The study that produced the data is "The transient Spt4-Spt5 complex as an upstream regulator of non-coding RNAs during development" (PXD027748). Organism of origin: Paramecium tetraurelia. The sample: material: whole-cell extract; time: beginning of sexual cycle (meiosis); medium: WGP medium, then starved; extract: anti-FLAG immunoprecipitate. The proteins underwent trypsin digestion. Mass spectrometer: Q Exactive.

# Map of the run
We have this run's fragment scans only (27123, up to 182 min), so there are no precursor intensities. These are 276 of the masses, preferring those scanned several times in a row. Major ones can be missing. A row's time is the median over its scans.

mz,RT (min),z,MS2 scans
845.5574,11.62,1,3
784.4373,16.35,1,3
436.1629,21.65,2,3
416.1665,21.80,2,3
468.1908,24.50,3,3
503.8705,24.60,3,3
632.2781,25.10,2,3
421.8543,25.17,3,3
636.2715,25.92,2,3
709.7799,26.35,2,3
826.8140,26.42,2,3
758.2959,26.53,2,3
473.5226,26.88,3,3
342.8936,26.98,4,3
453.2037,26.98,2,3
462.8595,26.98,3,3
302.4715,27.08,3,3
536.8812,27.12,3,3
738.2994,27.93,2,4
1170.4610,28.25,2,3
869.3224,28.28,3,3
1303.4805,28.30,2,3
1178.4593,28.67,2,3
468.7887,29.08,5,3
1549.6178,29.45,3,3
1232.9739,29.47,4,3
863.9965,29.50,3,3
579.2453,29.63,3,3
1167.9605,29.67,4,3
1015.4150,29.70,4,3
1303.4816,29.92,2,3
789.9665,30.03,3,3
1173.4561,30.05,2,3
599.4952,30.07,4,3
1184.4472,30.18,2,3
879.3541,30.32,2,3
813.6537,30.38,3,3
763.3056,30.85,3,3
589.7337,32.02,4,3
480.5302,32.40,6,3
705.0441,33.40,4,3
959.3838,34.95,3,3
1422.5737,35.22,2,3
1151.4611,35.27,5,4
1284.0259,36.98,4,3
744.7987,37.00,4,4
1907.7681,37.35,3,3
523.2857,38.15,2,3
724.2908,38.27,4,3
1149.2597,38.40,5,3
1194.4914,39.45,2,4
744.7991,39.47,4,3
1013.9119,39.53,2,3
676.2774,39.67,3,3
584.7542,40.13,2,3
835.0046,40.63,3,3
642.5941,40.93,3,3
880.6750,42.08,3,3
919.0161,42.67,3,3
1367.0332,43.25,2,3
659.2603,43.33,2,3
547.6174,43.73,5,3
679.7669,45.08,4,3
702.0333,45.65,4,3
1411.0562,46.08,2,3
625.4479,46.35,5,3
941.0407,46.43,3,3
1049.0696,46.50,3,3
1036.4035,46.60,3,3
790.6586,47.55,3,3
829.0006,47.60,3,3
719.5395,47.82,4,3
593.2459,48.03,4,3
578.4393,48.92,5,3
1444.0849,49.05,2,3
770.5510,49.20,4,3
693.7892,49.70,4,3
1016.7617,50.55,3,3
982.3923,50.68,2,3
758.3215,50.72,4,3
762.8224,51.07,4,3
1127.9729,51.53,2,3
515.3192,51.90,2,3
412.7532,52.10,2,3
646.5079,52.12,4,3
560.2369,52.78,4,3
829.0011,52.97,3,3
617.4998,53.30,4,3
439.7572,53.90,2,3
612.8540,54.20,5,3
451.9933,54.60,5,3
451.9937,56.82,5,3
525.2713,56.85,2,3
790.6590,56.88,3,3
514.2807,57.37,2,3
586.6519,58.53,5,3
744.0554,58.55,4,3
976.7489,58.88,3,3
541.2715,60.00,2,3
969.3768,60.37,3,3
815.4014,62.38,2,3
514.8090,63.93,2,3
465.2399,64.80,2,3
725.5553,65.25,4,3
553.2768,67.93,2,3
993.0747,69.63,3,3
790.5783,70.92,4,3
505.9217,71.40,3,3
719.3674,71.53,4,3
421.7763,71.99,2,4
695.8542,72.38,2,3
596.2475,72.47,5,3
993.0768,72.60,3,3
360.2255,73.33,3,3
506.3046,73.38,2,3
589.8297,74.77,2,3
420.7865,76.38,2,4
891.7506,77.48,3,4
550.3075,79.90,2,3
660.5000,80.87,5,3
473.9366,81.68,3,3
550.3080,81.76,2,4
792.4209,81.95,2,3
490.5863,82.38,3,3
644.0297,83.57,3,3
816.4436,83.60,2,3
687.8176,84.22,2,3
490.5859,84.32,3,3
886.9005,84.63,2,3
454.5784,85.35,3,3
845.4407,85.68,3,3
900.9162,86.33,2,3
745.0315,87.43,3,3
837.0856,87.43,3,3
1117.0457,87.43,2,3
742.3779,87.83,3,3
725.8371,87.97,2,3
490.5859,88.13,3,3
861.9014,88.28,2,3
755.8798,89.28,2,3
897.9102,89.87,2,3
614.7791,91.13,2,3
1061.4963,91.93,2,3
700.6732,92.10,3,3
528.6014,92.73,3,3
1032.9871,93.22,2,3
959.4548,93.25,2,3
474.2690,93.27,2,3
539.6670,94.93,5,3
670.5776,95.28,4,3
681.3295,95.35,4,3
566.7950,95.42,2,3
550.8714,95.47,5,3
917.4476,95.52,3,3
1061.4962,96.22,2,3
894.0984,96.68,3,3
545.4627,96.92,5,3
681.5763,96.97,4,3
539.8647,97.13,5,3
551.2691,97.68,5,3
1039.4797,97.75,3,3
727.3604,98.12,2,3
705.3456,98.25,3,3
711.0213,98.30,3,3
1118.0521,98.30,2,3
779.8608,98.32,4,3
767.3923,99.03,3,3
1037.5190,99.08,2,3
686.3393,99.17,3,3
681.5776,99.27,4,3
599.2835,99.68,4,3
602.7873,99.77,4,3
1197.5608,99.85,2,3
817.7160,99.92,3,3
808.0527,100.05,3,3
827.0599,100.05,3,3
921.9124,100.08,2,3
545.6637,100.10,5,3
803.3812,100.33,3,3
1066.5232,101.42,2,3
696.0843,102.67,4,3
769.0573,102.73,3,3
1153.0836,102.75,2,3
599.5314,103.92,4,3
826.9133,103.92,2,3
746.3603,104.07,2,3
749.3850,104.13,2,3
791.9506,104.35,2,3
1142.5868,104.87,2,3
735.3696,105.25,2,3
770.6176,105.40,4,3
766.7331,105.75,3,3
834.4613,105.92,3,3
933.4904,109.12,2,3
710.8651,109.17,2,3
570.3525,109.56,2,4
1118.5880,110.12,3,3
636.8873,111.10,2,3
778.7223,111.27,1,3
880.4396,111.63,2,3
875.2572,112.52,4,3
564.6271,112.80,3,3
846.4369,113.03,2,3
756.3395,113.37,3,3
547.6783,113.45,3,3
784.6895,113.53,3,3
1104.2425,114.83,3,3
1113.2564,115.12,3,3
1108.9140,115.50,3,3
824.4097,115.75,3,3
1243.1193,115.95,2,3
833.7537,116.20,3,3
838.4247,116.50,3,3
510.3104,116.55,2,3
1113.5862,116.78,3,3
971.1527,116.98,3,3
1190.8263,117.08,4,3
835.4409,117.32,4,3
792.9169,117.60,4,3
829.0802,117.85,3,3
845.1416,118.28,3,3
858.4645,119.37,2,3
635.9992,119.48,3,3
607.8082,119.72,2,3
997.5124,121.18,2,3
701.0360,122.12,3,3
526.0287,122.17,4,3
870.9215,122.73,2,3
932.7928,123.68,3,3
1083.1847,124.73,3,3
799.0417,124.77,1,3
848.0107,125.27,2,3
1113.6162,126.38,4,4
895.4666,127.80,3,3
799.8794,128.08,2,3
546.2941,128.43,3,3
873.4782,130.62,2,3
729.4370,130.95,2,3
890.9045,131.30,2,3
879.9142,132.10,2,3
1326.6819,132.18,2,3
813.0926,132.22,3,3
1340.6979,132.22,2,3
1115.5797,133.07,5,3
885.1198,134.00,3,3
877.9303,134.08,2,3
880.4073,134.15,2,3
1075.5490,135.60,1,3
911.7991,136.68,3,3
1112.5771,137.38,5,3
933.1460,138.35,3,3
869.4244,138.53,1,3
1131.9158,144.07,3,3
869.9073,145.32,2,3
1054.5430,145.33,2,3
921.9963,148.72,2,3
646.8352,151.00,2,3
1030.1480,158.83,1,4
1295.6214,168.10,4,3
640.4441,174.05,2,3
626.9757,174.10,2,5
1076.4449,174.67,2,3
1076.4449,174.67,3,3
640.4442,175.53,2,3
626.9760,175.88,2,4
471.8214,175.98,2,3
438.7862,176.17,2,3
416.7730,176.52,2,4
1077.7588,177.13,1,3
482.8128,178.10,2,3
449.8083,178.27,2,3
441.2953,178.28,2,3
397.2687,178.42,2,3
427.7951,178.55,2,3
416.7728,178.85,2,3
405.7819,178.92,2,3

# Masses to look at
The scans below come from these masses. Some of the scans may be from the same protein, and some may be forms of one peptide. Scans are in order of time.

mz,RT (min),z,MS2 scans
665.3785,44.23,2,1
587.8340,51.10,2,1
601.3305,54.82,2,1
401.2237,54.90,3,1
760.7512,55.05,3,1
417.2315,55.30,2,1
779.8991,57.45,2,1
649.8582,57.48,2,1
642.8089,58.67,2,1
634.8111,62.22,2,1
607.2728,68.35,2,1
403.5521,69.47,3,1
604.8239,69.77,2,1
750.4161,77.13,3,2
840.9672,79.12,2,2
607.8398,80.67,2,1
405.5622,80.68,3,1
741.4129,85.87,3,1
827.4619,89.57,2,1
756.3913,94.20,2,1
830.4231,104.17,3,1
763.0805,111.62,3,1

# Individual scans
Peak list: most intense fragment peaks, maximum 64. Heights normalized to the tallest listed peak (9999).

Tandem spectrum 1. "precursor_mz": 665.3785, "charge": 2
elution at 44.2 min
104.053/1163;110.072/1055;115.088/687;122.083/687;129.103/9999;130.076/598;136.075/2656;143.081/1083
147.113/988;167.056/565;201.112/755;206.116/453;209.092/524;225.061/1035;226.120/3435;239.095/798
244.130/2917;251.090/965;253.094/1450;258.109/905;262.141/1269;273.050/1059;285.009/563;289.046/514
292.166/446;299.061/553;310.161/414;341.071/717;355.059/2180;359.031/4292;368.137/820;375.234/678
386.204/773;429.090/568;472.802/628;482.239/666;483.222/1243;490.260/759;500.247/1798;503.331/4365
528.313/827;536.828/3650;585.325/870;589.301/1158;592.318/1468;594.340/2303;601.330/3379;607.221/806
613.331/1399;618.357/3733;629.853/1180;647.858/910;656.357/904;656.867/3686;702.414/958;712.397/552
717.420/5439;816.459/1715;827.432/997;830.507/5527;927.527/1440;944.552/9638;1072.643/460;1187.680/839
Annotation:
ion	m/z
a2	115.09
y1-H2O	129.10
b2	143.08
y1	147.11
int(DK)	244.13
b3	258.11
b4	386.20
b5-H2O	482.24
b5-NH3	483.22
b5	500.25
y4	503.33
y9-NH3^2	528.31
y9^2	536.83
y10-H2O^2	585.33
b11^2	592.32
y10^2	594.34
y5-NH3	601.33
b6	613.33
y5	618.36
y11^2	629.85
prec-NH3^2	656.87
b7	712.40
y6	717.42
b8	827.43
y7	830.51
y8-NH3	927.53
y8	944.55
y9	1072.64
y10	1187.68
Putative peptide: AADKNLVDSLRK 99%
From: a variant or close relative of Large ribosomal subunit protein uL30B (Rpl7-2, A0BD73)

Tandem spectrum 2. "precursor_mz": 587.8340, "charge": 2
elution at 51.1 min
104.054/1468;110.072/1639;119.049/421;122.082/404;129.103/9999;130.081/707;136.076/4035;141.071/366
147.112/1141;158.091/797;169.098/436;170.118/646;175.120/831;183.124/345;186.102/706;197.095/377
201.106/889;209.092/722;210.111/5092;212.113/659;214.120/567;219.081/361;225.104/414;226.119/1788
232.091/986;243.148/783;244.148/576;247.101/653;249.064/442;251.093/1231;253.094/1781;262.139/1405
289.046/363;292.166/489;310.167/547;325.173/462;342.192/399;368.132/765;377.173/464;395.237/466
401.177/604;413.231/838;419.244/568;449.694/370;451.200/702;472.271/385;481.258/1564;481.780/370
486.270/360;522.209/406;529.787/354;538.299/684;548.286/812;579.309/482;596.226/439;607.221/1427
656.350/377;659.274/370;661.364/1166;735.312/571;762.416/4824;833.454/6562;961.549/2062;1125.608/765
Annotation:
ion	m/z
imm M	104.05
y1-NH3	158.09
y1	175.12
b2-NH3	197.10
b2	214.12
b4-H2O	395.24
y3	419.24
y8-H2O^2	472.27
y9-NH3^2	529.79
y9^2	538.30
y4	548.29
y5	661.36
y6	762.42
y7	833.45
y8	961.55
Putative peptide: VNKATIEMIR 99%
From: Large ribosomal subunit protein uL30B (Rpl7-2, A0BD73) (or a close relative)

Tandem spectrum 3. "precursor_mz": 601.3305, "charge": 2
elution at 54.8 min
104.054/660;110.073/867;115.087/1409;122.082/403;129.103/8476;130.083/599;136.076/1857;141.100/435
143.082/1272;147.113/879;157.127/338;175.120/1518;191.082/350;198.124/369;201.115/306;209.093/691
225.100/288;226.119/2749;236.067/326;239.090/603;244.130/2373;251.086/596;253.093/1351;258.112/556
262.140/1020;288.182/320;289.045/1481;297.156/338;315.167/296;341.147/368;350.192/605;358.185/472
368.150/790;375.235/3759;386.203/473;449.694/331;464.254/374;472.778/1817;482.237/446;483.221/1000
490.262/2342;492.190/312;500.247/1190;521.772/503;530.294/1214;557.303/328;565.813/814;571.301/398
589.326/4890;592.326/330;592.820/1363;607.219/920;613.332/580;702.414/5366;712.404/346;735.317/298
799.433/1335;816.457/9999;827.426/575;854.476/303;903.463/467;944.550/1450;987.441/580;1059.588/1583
Compared with scan 1, the neutral mass is about 128.10 Da lighter. Shared peaks include scan 1's b2, b3, b4, b5, b6, b7 and b8. Shifted by that mass: that scan's y4 to 375.24 (y3 here), y5 to 490.26 (y4 here), y6 to 589.33 (y5 here), y7 to 702.41 (y6 here), y8 to 816.46 (y7 here).
Annotation:
ion	m/z
a2	115.09
b2	143.08
y1	175.12
int(DK)	244.13
b3	258.11
int(ADK)	315.17
y3	375.24
b4	386.20
y8^2	472.78
b5-H2O	482.24
b5-NH3	483.22
y4	490.26
b5	500.25
y9^2	530.29
y10-NH3^2	557.30
y10^2	565.81
y5	589.33
prec-H2O^2	592.33
prec-NH3^2	592.82
b6	613.33
y6	702.41
b7	712.40
y7-NH3	799.43
y7	816.46
b8	827.43
y8	944.55
y9	1059.59
Putative peptide: AADKNLVDSLR 99%
From: a variant or close relative of Large ribosomal subunit protein uL30B (Rpl7-2, A0BD73)

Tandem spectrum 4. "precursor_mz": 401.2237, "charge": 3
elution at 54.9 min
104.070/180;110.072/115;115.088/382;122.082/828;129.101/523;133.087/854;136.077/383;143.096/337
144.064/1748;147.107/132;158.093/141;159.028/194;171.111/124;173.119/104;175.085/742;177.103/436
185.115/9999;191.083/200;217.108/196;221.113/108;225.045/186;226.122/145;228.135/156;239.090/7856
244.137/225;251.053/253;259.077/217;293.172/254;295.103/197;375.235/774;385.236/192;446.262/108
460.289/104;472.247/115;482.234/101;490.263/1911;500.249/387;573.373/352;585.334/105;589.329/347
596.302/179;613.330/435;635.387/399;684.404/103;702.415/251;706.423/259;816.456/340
The same neutral mass as scan 3, in a different charge state and at about the same time. Recurring here: scan 3's b5, b6, y3, y4, y5, y6 and y7.
Annotation:
ion	m/z
a2	115.09
y1-NH3	158.09
y3	375.24
y4-H2O	472.25
b5-H2O	482.23
y4	490.26
b5	500.25
a6	585.33
y5	589.33
b6-NH3	596.30
b6	613.33
y6-H2O	684.40
y6	702.42
y7	816.46
Putative peptide: AADKNLVDSLR 99%
From: a variant or close relative of Large ribosomal subunit protein uL30B (Rpl7-2, A0BD73)

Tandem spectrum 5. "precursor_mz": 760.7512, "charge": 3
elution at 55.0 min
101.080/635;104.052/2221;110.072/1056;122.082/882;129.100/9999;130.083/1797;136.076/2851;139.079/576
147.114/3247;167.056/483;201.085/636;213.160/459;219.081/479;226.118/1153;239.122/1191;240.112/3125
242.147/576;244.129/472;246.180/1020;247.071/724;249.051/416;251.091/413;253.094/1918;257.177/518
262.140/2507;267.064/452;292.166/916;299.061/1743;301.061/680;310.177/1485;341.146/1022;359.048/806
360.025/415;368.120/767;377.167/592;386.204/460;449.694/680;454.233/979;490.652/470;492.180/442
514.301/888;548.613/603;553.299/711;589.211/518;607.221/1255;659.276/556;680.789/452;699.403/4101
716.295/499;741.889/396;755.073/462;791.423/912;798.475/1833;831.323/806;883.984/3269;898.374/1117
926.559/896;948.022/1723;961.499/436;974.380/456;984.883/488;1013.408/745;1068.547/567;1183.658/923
Annotation:
ion	m/z
imm M	104.05
y1	147.11
y2	246.18
int(PEN)	341.15
b3	386.20
int(PENI)	454.23
b4	514.30
int(PENIV)	553.30
y6	699.40
b12^2	741.89
prec-NH3^3	755.07
b13^2	791.42
y7	798.48
y15^2	883.98
y8	926.56
y16^2	948.02
b16^2	961.50
y10	1183.66
Putative peptide: [+42.0106]-SQKKPQMQVEQKVPENIVK 98%
From: a variant or close relative of Large ribosomal subunit protein uL30B (Rpl7-2, A0BD73)

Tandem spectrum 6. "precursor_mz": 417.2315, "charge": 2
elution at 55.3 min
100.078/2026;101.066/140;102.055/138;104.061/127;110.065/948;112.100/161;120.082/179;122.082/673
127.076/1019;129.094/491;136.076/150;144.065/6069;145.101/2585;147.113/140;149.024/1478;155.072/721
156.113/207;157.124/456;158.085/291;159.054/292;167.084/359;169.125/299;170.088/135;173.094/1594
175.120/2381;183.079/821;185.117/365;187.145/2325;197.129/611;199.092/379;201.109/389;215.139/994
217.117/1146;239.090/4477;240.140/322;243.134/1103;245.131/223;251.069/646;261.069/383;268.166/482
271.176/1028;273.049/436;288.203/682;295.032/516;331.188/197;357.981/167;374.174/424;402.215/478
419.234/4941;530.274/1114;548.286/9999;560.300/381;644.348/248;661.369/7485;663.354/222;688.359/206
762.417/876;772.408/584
Compared with scan 2, this peptide measures about 341.20 Da lighter. Shared peaks include that scan's y1, y4, y5 and y6.
Annotation:
ion	m/z
imm E	102.06
b2	173.09
y1	175.12
b3-H2O	268.17
y2-NH3	271.18
y2	288.20
y5^2	331.19
int(IEM)	374.17
y3-NH3	402.22
y4-H2O	530.27
y4	548.29
y5-NH3	644.35
y5	661.37
y6	762.42
Putative peptide: ATIEMIR 98%
From: Large ribosomal subunit protein uL30B (Rpl7-2, A0BD73) (or a close relative)

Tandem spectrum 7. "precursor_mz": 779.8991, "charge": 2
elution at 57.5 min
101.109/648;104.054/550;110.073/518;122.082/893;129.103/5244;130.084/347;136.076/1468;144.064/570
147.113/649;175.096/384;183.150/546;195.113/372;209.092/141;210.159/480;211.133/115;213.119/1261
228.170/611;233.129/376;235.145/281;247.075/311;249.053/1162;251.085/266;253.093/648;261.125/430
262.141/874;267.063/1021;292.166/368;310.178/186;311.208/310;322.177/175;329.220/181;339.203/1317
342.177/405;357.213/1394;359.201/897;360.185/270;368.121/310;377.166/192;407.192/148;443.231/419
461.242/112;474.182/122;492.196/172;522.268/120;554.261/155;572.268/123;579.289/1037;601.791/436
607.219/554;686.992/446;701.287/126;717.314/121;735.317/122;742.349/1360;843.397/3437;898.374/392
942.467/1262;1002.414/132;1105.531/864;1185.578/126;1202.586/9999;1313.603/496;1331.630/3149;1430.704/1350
Annotation:
ion	m/z
a1	101.11
imm Y	136.08
b2-H2O	210.16
b2	228.17
int(PY-CO)	233.13
int(PY)	261.13
a3	329.22
b3-H2O	339.20
y3-NH3	342.18
b3	357.21
y3	359.20
int(PYVT)	461.24
y4	522.27
y5	579.29
y10^2	601.79
y6	742.35
y7	843.40
y8	942.47
y9	1105.53
y10-NH3	1185.58
y10	1202.59
y11-H2O	1313.60
y11	1331.63
y12	1430.70
Putative peptide: KVEPYVTYGYPSR 99%
From: Large ribosomal subunit protein uL30B (Rpl7-2, A0BD73) (or a close relative)

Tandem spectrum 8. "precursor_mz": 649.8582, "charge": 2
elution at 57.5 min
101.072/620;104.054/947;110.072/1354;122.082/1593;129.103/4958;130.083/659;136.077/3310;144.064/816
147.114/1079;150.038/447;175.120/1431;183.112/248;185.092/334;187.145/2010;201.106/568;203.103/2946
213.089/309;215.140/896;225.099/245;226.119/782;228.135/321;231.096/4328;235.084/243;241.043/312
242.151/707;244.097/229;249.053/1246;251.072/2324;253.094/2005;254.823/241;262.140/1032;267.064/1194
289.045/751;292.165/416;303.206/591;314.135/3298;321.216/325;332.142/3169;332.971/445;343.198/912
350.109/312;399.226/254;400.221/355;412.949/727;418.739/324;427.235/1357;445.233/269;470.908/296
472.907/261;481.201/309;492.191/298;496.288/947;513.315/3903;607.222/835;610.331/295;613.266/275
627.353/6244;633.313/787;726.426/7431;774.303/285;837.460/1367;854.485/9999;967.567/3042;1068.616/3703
Annotation:
ion	m/z
imm Q	101.07
y1	175.12
int(TI-CO)	187.15
a2	203.10
b2-H2O	213.09
int(TI)	215.14
int(PQ)	226.12
int(QV)	228.14
b2	231.10
int(IQ)	242.15
b3-H2O	314.14
b3	332.14
int(TIQ)	343.20
b4	445.23
y4-NH3	496.29
y4	513.32
y5-NH3	610.33
y5	627.35
y6	726.43
y7-NH3	837.46
y7	854.49
y8	967.57
y9	1068.62
Putative peptide: TETIQVNPQIR 99%
From: Pyrophosphate--fructose 6-phosphate 1-phosphotransferase (GSPATT00026938001, A0EH23)

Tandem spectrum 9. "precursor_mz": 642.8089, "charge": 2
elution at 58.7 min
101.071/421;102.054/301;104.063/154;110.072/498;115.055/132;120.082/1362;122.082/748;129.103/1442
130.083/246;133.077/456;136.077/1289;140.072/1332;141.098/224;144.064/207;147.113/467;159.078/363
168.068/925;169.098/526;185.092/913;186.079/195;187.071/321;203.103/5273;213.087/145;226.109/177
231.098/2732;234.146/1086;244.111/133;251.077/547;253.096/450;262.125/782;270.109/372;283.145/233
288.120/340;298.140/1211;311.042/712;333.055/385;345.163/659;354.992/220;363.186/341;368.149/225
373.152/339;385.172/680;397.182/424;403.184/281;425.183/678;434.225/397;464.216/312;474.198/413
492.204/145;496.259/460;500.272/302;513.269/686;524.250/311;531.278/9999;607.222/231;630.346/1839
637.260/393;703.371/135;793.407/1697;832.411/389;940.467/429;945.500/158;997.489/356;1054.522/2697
Annotation:
ion	m/z
imm E	102.05
imm F	120.08
y1-H2O	129.10
imm Y	136.08
y1	147.11
int(EG-CO)	159.08
int(PA)	169.10
int(EG)	187.07
a2	203.10
b2-H2O	213.09
b2	231.10
y2	234.15
b3-H2O	270.11
b3	288.12
int(PAE)	298.14
y3	363.19
int(PAES)	385.17
int(GGFY)	425.18
y4	434.23
a5	464.22
b5-H2O	474.20
b5	492.20
y5-H2O	513.27
y5	531.28
y6	630.35
b6-H2O	637.26
y7	793.41
y10	1054.52
Putative peptide: TEGGFYVPAESK 99%
From: a variant or close relative of Large ribosomal subunit protein uL30B (Rpl7-2, A0BD73)

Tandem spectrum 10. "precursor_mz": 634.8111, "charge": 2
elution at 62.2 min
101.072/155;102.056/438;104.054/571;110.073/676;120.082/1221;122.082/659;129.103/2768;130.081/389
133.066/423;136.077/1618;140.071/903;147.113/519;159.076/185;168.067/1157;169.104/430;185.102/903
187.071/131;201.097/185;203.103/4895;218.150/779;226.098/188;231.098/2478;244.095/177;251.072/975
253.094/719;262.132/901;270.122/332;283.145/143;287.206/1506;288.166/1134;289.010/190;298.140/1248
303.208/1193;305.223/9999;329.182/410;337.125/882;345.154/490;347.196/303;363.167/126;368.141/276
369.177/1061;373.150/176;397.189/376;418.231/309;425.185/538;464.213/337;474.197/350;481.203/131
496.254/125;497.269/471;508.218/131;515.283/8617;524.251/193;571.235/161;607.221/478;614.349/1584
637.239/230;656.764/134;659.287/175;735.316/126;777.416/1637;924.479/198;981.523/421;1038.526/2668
Annotation:
ion	m/z
imm E	102.06
imm F	120.08
y1-H2O	129.10
imm Y	136.08
y1	147.11
int(EG-CO)	159.08
int(EG)	187.07
a2	203.10
y2	218.15
b2	231.10
int(EGG)	244.10
int(PAE)	298.14
y3-H2O	329.18
y3	347.20
int(PAEA)	369.18
y4	418.23
int(GGFY)	425.19
b5-H2O	474.20
y5-H2O	497.27
y5	515.28
y6	614.35
y7	777.42
y8	924.48
y10	1038.53
Putative peptide: TEGGFYVPAEAK 99%
From: Large ribosomal subunit protein uL30B (Rpl7-2, A0BD73) (or a close relative)

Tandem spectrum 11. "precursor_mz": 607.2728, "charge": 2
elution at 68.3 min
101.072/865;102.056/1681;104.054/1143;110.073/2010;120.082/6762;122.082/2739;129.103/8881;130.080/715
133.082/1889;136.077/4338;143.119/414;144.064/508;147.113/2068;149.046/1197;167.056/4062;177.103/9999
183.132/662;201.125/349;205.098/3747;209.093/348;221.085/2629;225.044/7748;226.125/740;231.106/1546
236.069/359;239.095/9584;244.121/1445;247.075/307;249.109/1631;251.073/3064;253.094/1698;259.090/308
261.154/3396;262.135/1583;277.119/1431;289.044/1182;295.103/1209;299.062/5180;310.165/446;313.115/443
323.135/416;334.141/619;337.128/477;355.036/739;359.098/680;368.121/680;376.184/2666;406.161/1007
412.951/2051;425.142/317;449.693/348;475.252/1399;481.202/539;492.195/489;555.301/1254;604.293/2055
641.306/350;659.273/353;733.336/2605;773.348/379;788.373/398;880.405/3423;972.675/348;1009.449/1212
Annotation:
ion	m/z
imm E	102.06
imm F	120.08
y1-H2O	129.10
y1	147.11
a2	177.10
b2	205.10
y2	261.15
b3	334.14
y3	376.18
int(EFE)	406.16
y4	475.25
b4	481.20
y5	604.29
y6	733.34
y7	880.41
y8	1009.45
Putative peptide: GFEFEEVDNK 99%
From: Pyrophosphate--fructose 6-phosphate 1-phosphotransferase (GSPATT00026938001, A0EH23)

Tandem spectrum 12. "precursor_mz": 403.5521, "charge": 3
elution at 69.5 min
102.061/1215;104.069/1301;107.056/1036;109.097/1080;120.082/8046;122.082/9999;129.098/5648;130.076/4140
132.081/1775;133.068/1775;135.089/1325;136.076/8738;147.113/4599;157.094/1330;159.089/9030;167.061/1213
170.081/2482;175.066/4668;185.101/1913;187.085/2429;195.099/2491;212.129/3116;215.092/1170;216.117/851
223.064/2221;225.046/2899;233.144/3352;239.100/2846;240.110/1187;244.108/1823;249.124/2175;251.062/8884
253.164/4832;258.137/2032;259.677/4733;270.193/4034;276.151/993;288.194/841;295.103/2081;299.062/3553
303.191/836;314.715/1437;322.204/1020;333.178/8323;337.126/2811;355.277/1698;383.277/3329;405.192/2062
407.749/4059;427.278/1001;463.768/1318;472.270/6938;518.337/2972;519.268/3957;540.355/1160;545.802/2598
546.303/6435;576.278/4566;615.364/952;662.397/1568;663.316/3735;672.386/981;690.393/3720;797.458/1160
Annotation:
ion	m/z
imm Y	136.08
y1	147.11
imm W	159.09
b2-NH3	253.16
b2	270.19
y3	333.18
b3	383.28
y5	576.28
b5-H2O	615.36
a6	662.40
y6	663.32
b6-H2O	672.39
b6	690.39
Putative peptide: LRLYSGWGEK 99%
From: Ribosomal protein L37 (GSPATT00038136001, A0CFX7)

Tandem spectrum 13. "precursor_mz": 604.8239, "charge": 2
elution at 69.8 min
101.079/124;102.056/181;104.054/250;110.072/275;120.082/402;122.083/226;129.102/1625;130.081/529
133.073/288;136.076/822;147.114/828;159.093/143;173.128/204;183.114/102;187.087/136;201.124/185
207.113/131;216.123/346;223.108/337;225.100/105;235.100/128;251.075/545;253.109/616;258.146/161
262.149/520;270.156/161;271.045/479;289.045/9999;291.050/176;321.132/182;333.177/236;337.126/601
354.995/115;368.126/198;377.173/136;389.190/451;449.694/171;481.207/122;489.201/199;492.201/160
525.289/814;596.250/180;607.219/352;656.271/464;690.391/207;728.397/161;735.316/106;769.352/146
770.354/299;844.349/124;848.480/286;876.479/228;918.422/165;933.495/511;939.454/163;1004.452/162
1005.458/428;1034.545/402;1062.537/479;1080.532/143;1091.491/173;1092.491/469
Same neutral mass as scan 12, in a different charge state and at about the same time. Recurring here: that scan's b6, y1 and y3.
Annotation:
ion	m/z
imm E	102.06
y1-H2O	129.10
imm Y	136.08
y1	147.11
imm W	159.09
y2-H2O	258.15
y3	333.18
b6	690.39
a7	848.48
b7	876.48
b8	933.50
y8	939.45
a9	1034.55
b9	1062.54
Putative peptide: LRLYSGWGEK 90%
From: Ribosomal protein L37 (GSPATT00038136001, A0CFX7)

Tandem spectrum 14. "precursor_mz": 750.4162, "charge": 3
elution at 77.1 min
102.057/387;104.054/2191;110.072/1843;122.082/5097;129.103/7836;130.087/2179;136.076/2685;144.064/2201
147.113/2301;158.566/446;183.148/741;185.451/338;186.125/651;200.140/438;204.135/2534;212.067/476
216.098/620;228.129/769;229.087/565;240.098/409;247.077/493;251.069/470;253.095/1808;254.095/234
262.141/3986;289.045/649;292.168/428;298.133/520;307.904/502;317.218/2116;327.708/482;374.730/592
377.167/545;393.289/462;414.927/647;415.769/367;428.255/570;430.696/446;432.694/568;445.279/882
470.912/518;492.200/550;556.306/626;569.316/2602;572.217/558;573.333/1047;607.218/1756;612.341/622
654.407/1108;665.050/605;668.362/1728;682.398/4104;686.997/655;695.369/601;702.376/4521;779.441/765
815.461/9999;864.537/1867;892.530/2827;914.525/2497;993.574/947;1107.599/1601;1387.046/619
Annotation:
ion	m/z
y1-H2O	129.10
y1-NH3	130.09
y1	147.11
y2-H2O	186.13
a2	200.14
y2	204.14
int(TN)	216.10
y3	317.22
y4-NH3	428.26
y4	445.28
y5-NH3	556.31
b5	569.32
y5	573.33
a6	654.41
b12^2	668.36
b6	682.40
y6	702.38
b7	779.44
y7	815.46
a8	864.54
b8	892.53
y8	914.53
b9	993.57
Putative peptide: INGQRIPITNNNVIEQQLGK 99%
From: Large ribosomal subunit protein uL30B (Rpl7-2, A0BD73) (or a close relative)

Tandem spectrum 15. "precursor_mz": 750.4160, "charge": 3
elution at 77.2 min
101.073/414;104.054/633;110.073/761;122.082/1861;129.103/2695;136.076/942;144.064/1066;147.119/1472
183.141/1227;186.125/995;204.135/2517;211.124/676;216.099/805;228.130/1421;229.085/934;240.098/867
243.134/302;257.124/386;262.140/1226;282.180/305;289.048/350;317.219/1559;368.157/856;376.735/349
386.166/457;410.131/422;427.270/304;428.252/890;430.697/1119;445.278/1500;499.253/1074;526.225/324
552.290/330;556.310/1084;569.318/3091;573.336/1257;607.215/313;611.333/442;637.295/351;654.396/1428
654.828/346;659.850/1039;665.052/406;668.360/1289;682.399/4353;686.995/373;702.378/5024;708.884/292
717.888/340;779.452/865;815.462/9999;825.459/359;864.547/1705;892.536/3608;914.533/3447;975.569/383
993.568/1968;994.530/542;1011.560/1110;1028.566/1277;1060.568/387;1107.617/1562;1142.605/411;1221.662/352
The same precursor as scan 14 and at about the same time. Shared peaks include scan 14's b12^2, y2, y3, y4, y5, y6, y7 and y8.
Annotation:
ion	m/z
y1-H2O	129.10
y2-H2O	186.13
y2	204.14
int(TN)	216.10
b2	228.13
int(IE)	243.13
int(QQ)	257.12
y3	317.22
int(EQQ-H2O)	368.16
int(EQQ)	386.17
y4-H2O	427.27
y4-NH3	428.25
y4	445.28
int(IEQQ)	499.25
b5-NH3	552.29
y5-NH3	556.31
b5	569.32
y5	573.34
b11^2	611.33
b12-NH3^2	659.85
b12^2	668.36
b6	682.40
y6	702.38
b13-H2O^2	708.88
b13^2	717.89
b7	779.45
y7	815.46
a8	864.55
b8	892.54
y8	914.53
b9-H2O	975.57
b9	993.57
y18^2	1011.56
y9	1028.57
b10	1107.62
y10	1142.61
b11	1221.66
Putative peptide: INGQRIPITNNNVIEQQLGK 99%
From: Large ribosomal subunit protein uL30B (Rpl7-2, A0BD73) (or a close relative)

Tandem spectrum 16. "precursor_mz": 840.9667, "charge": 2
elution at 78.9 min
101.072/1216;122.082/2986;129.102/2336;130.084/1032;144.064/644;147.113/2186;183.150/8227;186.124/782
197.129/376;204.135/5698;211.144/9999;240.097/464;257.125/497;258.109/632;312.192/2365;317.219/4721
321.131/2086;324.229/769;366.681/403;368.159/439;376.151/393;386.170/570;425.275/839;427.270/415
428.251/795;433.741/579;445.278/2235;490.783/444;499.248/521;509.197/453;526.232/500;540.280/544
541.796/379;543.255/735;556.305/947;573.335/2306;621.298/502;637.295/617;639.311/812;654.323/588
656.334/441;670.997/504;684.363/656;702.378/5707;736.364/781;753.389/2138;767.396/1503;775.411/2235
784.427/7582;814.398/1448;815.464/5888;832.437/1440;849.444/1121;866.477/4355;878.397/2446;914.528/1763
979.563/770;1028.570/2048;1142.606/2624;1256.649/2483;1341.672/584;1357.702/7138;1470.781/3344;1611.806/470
Relative to scan 15, the neutral mass is about 568.31 Da lighter. The peaks in common include scan 15's y3, y4, y5, y6, y7, y8, y9 and y10. Moved by the same mass: that scan's b7 to 211.14 (b2 here), b8 to 324.23 (b3 here).
Annotation:
ion	m/z
imm Q	101.07
y1-H2O	129.10
y1-NH3	130.08
y1	147.11
a2	183.15
y2-H2O	186.12
y2	204.14
b2	211.14
int(EQ-H2O)	240.10
int(QQ)	257.13
int(EQ)	258.11
int(PIT)	312.19
y3	317.22
b3	324.23
int(EQQ-H2O)	368.16
int(EQQ)	386.17
b4	425.28
y4-H2O	427.27
y4-NH3	428.25
y4	445.28
int(IEQQ)	499.25
int(PITNN)	540.28
y5-NH3	556.31
y5	573.34
int(PITNNN)	654.32
y6-H2O	684.36
y6	702.38
b7	767.40
y14-H2O^2	775.41
y14^2	784.43
y7	815.46
b8-NH3	849.44
b8	866.48
y8	914.53
b9	979.56
y9	1028.57
y10	1142.61
y11	1256.65
y12	1357.70
y13	1470.78
Putative peptide: IPITNNNVIEQQLGK 99%
From: Large ribosomal subunit protein uL30B (Rpl7-2, A0BD73) (or a close relative)

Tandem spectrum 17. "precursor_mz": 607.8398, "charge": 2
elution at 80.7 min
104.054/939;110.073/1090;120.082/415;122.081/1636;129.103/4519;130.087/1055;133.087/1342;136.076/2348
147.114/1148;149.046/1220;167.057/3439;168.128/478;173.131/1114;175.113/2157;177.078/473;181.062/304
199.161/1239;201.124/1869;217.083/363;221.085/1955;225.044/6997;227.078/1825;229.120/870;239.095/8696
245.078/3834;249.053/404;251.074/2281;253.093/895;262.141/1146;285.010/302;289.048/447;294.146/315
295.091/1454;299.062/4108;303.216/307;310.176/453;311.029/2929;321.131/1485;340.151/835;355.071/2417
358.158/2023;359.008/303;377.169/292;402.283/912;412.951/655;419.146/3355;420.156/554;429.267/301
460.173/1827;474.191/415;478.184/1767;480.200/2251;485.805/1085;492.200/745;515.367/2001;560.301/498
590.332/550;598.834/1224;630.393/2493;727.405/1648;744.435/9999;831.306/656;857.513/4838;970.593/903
Annotation:
ion	m/z
a2	217.08
b2	245.08
y2	303.22
b3-H2O	340.15
b3	358.16
y3	402.28
y7^2	429.27
y8^2	485.81
y4	515.37
prec-H2O^2	598.83
y5	630.39
y6-NH3	727.41
y6	744.44
y7	857.51
y8	970.59
Putative peptide: EDLINDLVKR 99%
From: Large ribosomal subunit protein uL30B (Rpl7-2, A0BD73) (or a close relative)

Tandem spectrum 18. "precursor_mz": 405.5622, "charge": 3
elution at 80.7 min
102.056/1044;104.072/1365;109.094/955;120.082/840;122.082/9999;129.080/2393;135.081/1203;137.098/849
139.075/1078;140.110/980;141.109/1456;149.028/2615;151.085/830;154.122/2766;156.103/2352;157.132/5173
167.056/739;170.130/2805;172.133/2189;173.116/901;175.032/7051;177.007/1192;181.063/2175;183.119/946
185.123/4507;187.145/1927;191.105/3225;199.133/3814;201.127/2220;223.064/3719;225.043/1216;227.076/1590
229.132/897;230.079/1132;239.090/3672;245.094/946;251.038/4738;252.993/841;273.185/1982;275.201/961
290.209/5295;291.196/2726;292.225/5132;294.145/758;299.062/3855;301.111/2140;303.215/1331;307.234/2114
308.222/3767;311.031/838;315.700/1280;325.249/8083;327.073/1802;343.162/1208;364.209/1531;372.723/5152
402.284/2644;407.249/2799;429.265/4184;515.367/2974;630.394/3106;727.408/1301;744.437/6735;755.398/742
Same neutral mass as scan 17, at another charge and at about the same time. Shared peaks include scan 17's y2, y3, y4, y5, y6 and y7^2.
Annotation:
ion	m/z
a1	102.06
y2	303.22
y5^2	315.70
y6-NH3^2	364.21
y6^2	372.72
y3	402.28
y7^2	429.27
y4	515.37
y5	630.39
y6-NH3	727.41
y6	744.44
Putative peptide: EDLINDLVKR 99%
From: Large ribosomal subunit protein uL30B (Rpl7-2, A0BD73) (or a close relative)

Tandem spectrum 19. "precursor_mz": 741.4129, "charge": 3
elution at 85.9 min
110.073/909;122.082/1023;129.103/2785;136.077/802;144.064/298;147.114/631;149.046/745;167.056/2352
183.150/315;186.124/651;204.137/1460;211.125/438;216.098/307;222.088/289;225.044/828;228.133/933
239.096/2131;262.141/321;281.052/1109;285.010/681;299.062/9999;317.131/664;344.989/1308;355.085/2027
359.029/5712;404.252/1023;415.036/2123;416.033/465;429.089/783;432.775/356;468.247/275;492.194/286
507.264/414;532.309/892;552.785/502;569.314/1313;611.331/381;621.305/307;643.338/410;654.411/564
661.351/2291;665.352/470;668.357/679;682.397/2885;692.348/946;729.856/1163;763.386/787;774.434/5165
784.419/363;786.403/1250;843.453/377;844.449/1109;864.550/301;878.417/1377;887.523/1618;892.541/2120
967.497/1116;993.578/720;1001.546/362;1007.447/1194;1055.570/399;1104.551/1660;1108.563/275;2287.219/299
Annotation:
ion	m/z
y1-H2O	129.10
y1	147.11
y2-H2O	186.12
y2	204.14
b2	228.13
y4	404.25
y5	532.31
b5	569.31
b11^2	611.33
y6-H2O	643.34
y6	661.35
b12^2	668.36
b6	682.40
y7	774.43
y8	887.52
b8	892.54
b9	993.58
y9	1001.55
Putative peptide: INGQRIPITNNNIIEQSLGK 99%
From: a variant or close relative of Large ribosomal subunit protein uL30B (Rpl7-2, A0BD73)

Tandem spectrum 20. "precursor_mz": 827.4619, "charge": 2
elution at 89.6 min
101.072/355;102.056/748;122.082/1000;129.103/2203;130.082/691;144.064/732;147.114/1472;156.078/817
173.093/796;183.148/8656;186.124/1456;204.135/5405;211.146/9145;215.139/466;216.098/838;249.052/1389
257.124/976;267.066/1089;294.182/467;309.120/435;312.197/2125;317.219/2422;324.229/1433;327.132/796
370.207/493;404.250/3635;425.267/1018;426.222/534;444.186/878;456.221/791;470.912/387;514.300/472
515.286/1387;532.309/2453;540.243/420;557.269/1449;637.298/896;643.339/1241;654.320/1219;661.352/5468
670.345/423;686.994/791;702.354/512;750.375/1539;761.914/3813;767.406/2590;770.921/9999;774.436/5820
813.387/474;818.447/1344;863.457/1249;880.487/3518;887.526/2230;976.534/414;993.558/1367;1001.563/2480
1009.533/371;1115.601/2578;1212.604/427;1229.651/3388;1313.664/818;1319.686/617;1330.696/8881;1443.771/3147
Against scan 19, the neutral mass is about 568.31 Da lighter. Shared peaks include scan 19's y1, y2, y4, y5, y6, y7, y8 and y9. Shifted by that mass: scan 19's b8 to 324.23 (b3 here).
Annotation:
ion	m/z
imm Q	101.07
imm E	102.06
y1-H2O	129.10
y1	147.11
a2	183.15
y2-H2O	186.12
y2	204.14
b2	211.15
int(IT)	215.14
int(TN)	216.10
y3	317.22
b3	324.23
y4	404.25
int(TNNN)	444.19
int(NNNI)	456.22
y5-H2O	514.30
y5-NH3	515.29
y5	532.31
y6-H2O	643.34
int(PITNNN)	654.32
y6	661.35
b7-NH3	750.38
y14-H2O^2	761.91
b7	767.41
y14^2	770.92
y7	774.44
b8-NH3	863.46
b8	880.49
y8	887.53
y9	1001.56
y10	1115.60
y11	1229.65
y12-NH3	1313.66
b12-H2O	1319.69
y12	1330.70
y13	1443.77
Putative peptide: IPITNNNIIEQSLGK 99%
From: a variant or close relative of Large ribosomal subunit protein uL30B (Rpl7-2, A0BD73)

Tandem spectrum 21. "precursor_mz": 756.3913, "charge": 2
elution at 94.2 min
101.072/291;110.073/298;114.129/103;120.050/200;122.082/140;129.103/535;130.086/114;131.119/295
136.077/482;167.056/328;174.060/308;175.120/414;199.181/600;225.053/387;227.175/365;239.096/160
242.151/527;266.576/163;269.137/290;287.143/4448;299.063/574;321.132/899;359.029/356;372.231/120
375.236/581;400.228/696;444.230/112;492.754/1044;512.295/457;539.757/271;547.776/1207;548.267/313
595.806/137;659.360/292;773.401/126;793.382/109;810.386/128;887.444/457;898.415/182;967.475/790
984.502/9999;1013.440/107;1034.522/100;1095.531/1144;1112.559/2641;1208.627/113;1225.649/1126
Annotation:
ion	m/z
imm Q	101.07
imm H	110.07
b1	174.06
y1	175.12
int(II-CO)	199.18
int(II)	227.18
int(IQ)	242.15
b2-H2O	269.14
b2	287.14
a3	372.23
y3	375.24
b3	400.23
y7^2	444.23
y8^2	492.75
y4	512.30
y9-H2O^2	547.78
y9-NH3^2	548.27
y5	659.36
y6	773.40
y7	887.44
y8-NH3	967.48
y8	984.50
y9-NH3	1095.53
y9	1112.56
y10-NH3	1208.63
y10	1225.65
Putative peptide: [+42.0106]-MIIQPNNFHSLR 99%
From: Pyrophosphate--fructose 6-phosphate 1-phosphotransferase (GSPATT00026938001, A0EH23)

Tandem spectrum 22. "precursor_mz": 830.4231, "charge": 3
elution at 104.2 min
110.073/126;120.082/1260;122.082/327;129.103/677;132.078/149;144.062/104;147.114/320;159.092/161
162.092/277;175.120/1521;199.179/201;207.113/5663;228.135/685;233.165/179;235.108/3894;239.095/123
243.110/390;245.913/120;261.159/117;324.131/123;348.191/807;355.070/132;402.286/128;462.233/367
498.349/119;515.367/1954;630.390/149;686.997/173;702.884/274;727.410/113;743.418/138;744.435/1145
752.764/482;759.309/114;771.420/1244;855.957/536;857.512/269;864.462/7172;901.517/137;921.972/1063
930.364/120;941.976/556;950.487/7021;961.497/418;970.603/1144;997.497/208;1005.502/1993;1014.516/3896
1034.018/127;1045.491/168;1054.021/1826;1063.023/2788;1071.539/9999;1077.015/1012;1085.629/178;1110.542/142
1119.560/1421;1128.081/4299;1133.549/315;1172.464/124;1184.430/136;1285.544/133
Relative to scan 17, this peptide measures about 1274.58 Da heavier. Shared peaks include that scan's y3, y4, y5, y6, y7 and y8.
Annotation:
ion	m/z
imm F	120.08
imm W	159.09
y1	175.12
a2	207.11
int(IN)	228.14
int(FI-CO)	233.17
b2	235.11
int(NQ)	243.11
int(FI)	261.16
b3	348.19
y3	402.29
b4	462.23
y4	515.37
y5	630.39
y6-NH3	727.41
y6	744.44
y13^2	771.42
y14-NH3^2	855.96
y7	857.51
y14^2	864.46
y15^2	921.97
y16-NH3^2	941.98
y16^2	950.49
y8	970.60
y17-H2O^2	1005.50
y17^2	1014.52
y18-NH3^2	1063.02
y18^2	1071.54
y9	1085.63
y19-NH3^2	1119.56
y19^2	1128.08
Putative peptide: SFINQGDWGNREDLINDLVKR 99%
From: Large ribosomal subunit protein uL30B (Rpl7-2, A0BD73) (or a close relative)

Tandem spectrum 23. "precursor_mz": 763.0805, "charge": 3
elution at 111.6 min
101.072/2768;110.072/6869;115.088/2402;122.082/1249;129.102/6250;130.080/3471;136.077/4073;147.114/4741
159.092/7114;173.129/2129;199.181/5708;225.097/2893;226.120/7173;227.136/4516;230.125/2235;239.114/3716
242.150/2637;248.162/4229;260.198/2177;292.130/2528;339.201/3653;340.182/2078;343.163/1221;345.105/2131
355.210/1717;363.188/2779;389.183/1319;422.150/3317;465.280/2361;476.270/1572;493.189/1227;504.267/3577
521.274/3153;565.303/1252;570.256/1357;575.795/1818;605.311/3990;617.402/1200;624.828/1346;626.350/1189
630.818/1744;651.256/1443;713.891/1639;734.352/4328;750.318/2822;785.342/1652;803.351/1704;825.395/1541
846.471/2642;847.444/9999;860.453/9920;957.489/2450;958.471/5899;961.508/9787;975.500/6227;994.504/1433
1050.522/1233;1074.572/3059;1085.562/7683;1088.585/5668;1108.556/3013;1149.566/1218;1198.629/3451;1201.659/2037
Annotation:
ion	m/z
imm Q	101.07
y1-H2O	129.10
imm Y	136.08
y1	147.11
int(QP)	226.12
y4-NH3^2	230.13
int(QL)	242.15
y2	248.16
int(YQ)	292.13
int(LPQ)	339.20
y3	363.19
int(YQP)	389.18
y4	476.27
b4	521.27
y5	605.31
y12^2	713.89
y6	734.35
y7	847.44
b7	860.45
b8	957.49
y8-NH3	958.47
y8	975.50
b9	1085.56
y9	1088.59
b10	1198.63
y10	1201.66
Putative peptide: TKYQPELPQLLQLEELDTK picked at isotope +1 99%
From: Pyrophosphate--fructose 6-phosphate 1-phosphotransferase (GSPATT00026938001, A0EH23)

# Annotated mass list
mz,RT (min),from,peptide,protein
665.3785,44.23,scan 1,AADKNLVDSLRK,a variant or close relative of Rpl7-2
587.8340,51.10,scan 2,VNKATIEMIR,Rpl7-2 (or a close relative)
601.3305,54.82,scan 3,AADKNLVDSLR,a variant or close relative of Rpl7-2
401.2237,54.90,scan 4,AADKNLVDSLR,a variant or close relative of Rpl7-2
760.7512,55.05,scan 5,[+42.0106]-SQKKPQMQVEQKVPENIVK,a variant or close relative of Rpl7-2
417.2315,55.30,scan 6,ATIEMIR,Rpl7-2 (or a close relative)
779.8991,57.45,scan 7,KVEPYVTYGYPSR,Rpl7-2 (or a close relative)
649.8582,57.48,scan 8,TETIQVNPQIR,Pyrophosphate--fructose 6-phosphate 1-phosphotransferase (A0EH23)
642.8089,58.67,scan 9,TEGGFYVPAESK,a variant or close relative of Rpl7-2
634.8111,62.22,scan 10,TEGGFYVPAEAK,Rpl7-2 (or a close relative)
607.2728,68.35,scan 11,GFEFEEVDNK,Pyrophosphate--fructose 6-phosphate 1-phosphotransferase (A0EH23)
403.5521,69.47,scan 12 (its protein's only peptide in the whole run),LRLYSGWGEK,Ribosomal protein L37 (A0CFX7) (rests on one peptide)
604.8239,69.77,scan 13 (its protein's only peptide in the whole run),LRLYSGWGEK,Ribosomal protein L37 (A0CFX7) (rests on one peptide)
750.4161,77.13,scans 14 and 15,INGQRIPITNNNVIEQQLGK,Rpl7-2 (or a close relative)
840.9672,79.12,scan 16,IPITNNNVIEQQLGK,Rpl7-2 (or a close relative)
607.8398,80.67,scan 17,EDLINDLVKR,Rpl7-2 (or a close relative)
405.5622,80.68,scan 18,EDLINDLVKR,Rpl7-2 (or a close relative)
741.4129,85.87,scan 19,INGQRIPITNNNIIEQSLGK,a variant or close relative of Rpl7-2
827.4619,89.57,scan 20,IPITNNNIIEQSLGK,a variant or close relative of Rpl7-2
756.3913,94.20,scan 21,[+42.0106]-MIIQPNNFHSLR,Pyrophosphate--fructose 6-phosphate 1-phosphotransferase (A0EH23)
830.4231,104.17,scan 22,SFINQGDWGNREDLINDLVKR,Rpl7-2 (or a close relative)
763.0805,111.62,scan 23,TKYQPELPQLLQLEELDTK picked at isotope +1,Pyrophosphate--fructose 6-phosphate 1-phosphotransferase (A0EH23)

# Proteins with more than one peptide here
- Scans 1, 2, 3, 4, 5, 6, 7, 9, 10, 14, 15, 16, 17, 18, 19, 20 and 22: 14 peptides of Large ribosomal subunit protein uL30B (Rpl7-2, A0BD73) or of its close relatives.
- Scans 8, 11, 21 and 23: 4 peptides of Pyrophosphate--fructose 6-phosphate 1-phosphotransferase (GSPATT00026938001, A0EH23). These scans cover residues 1-42 and 536-545 of its 1144 residues.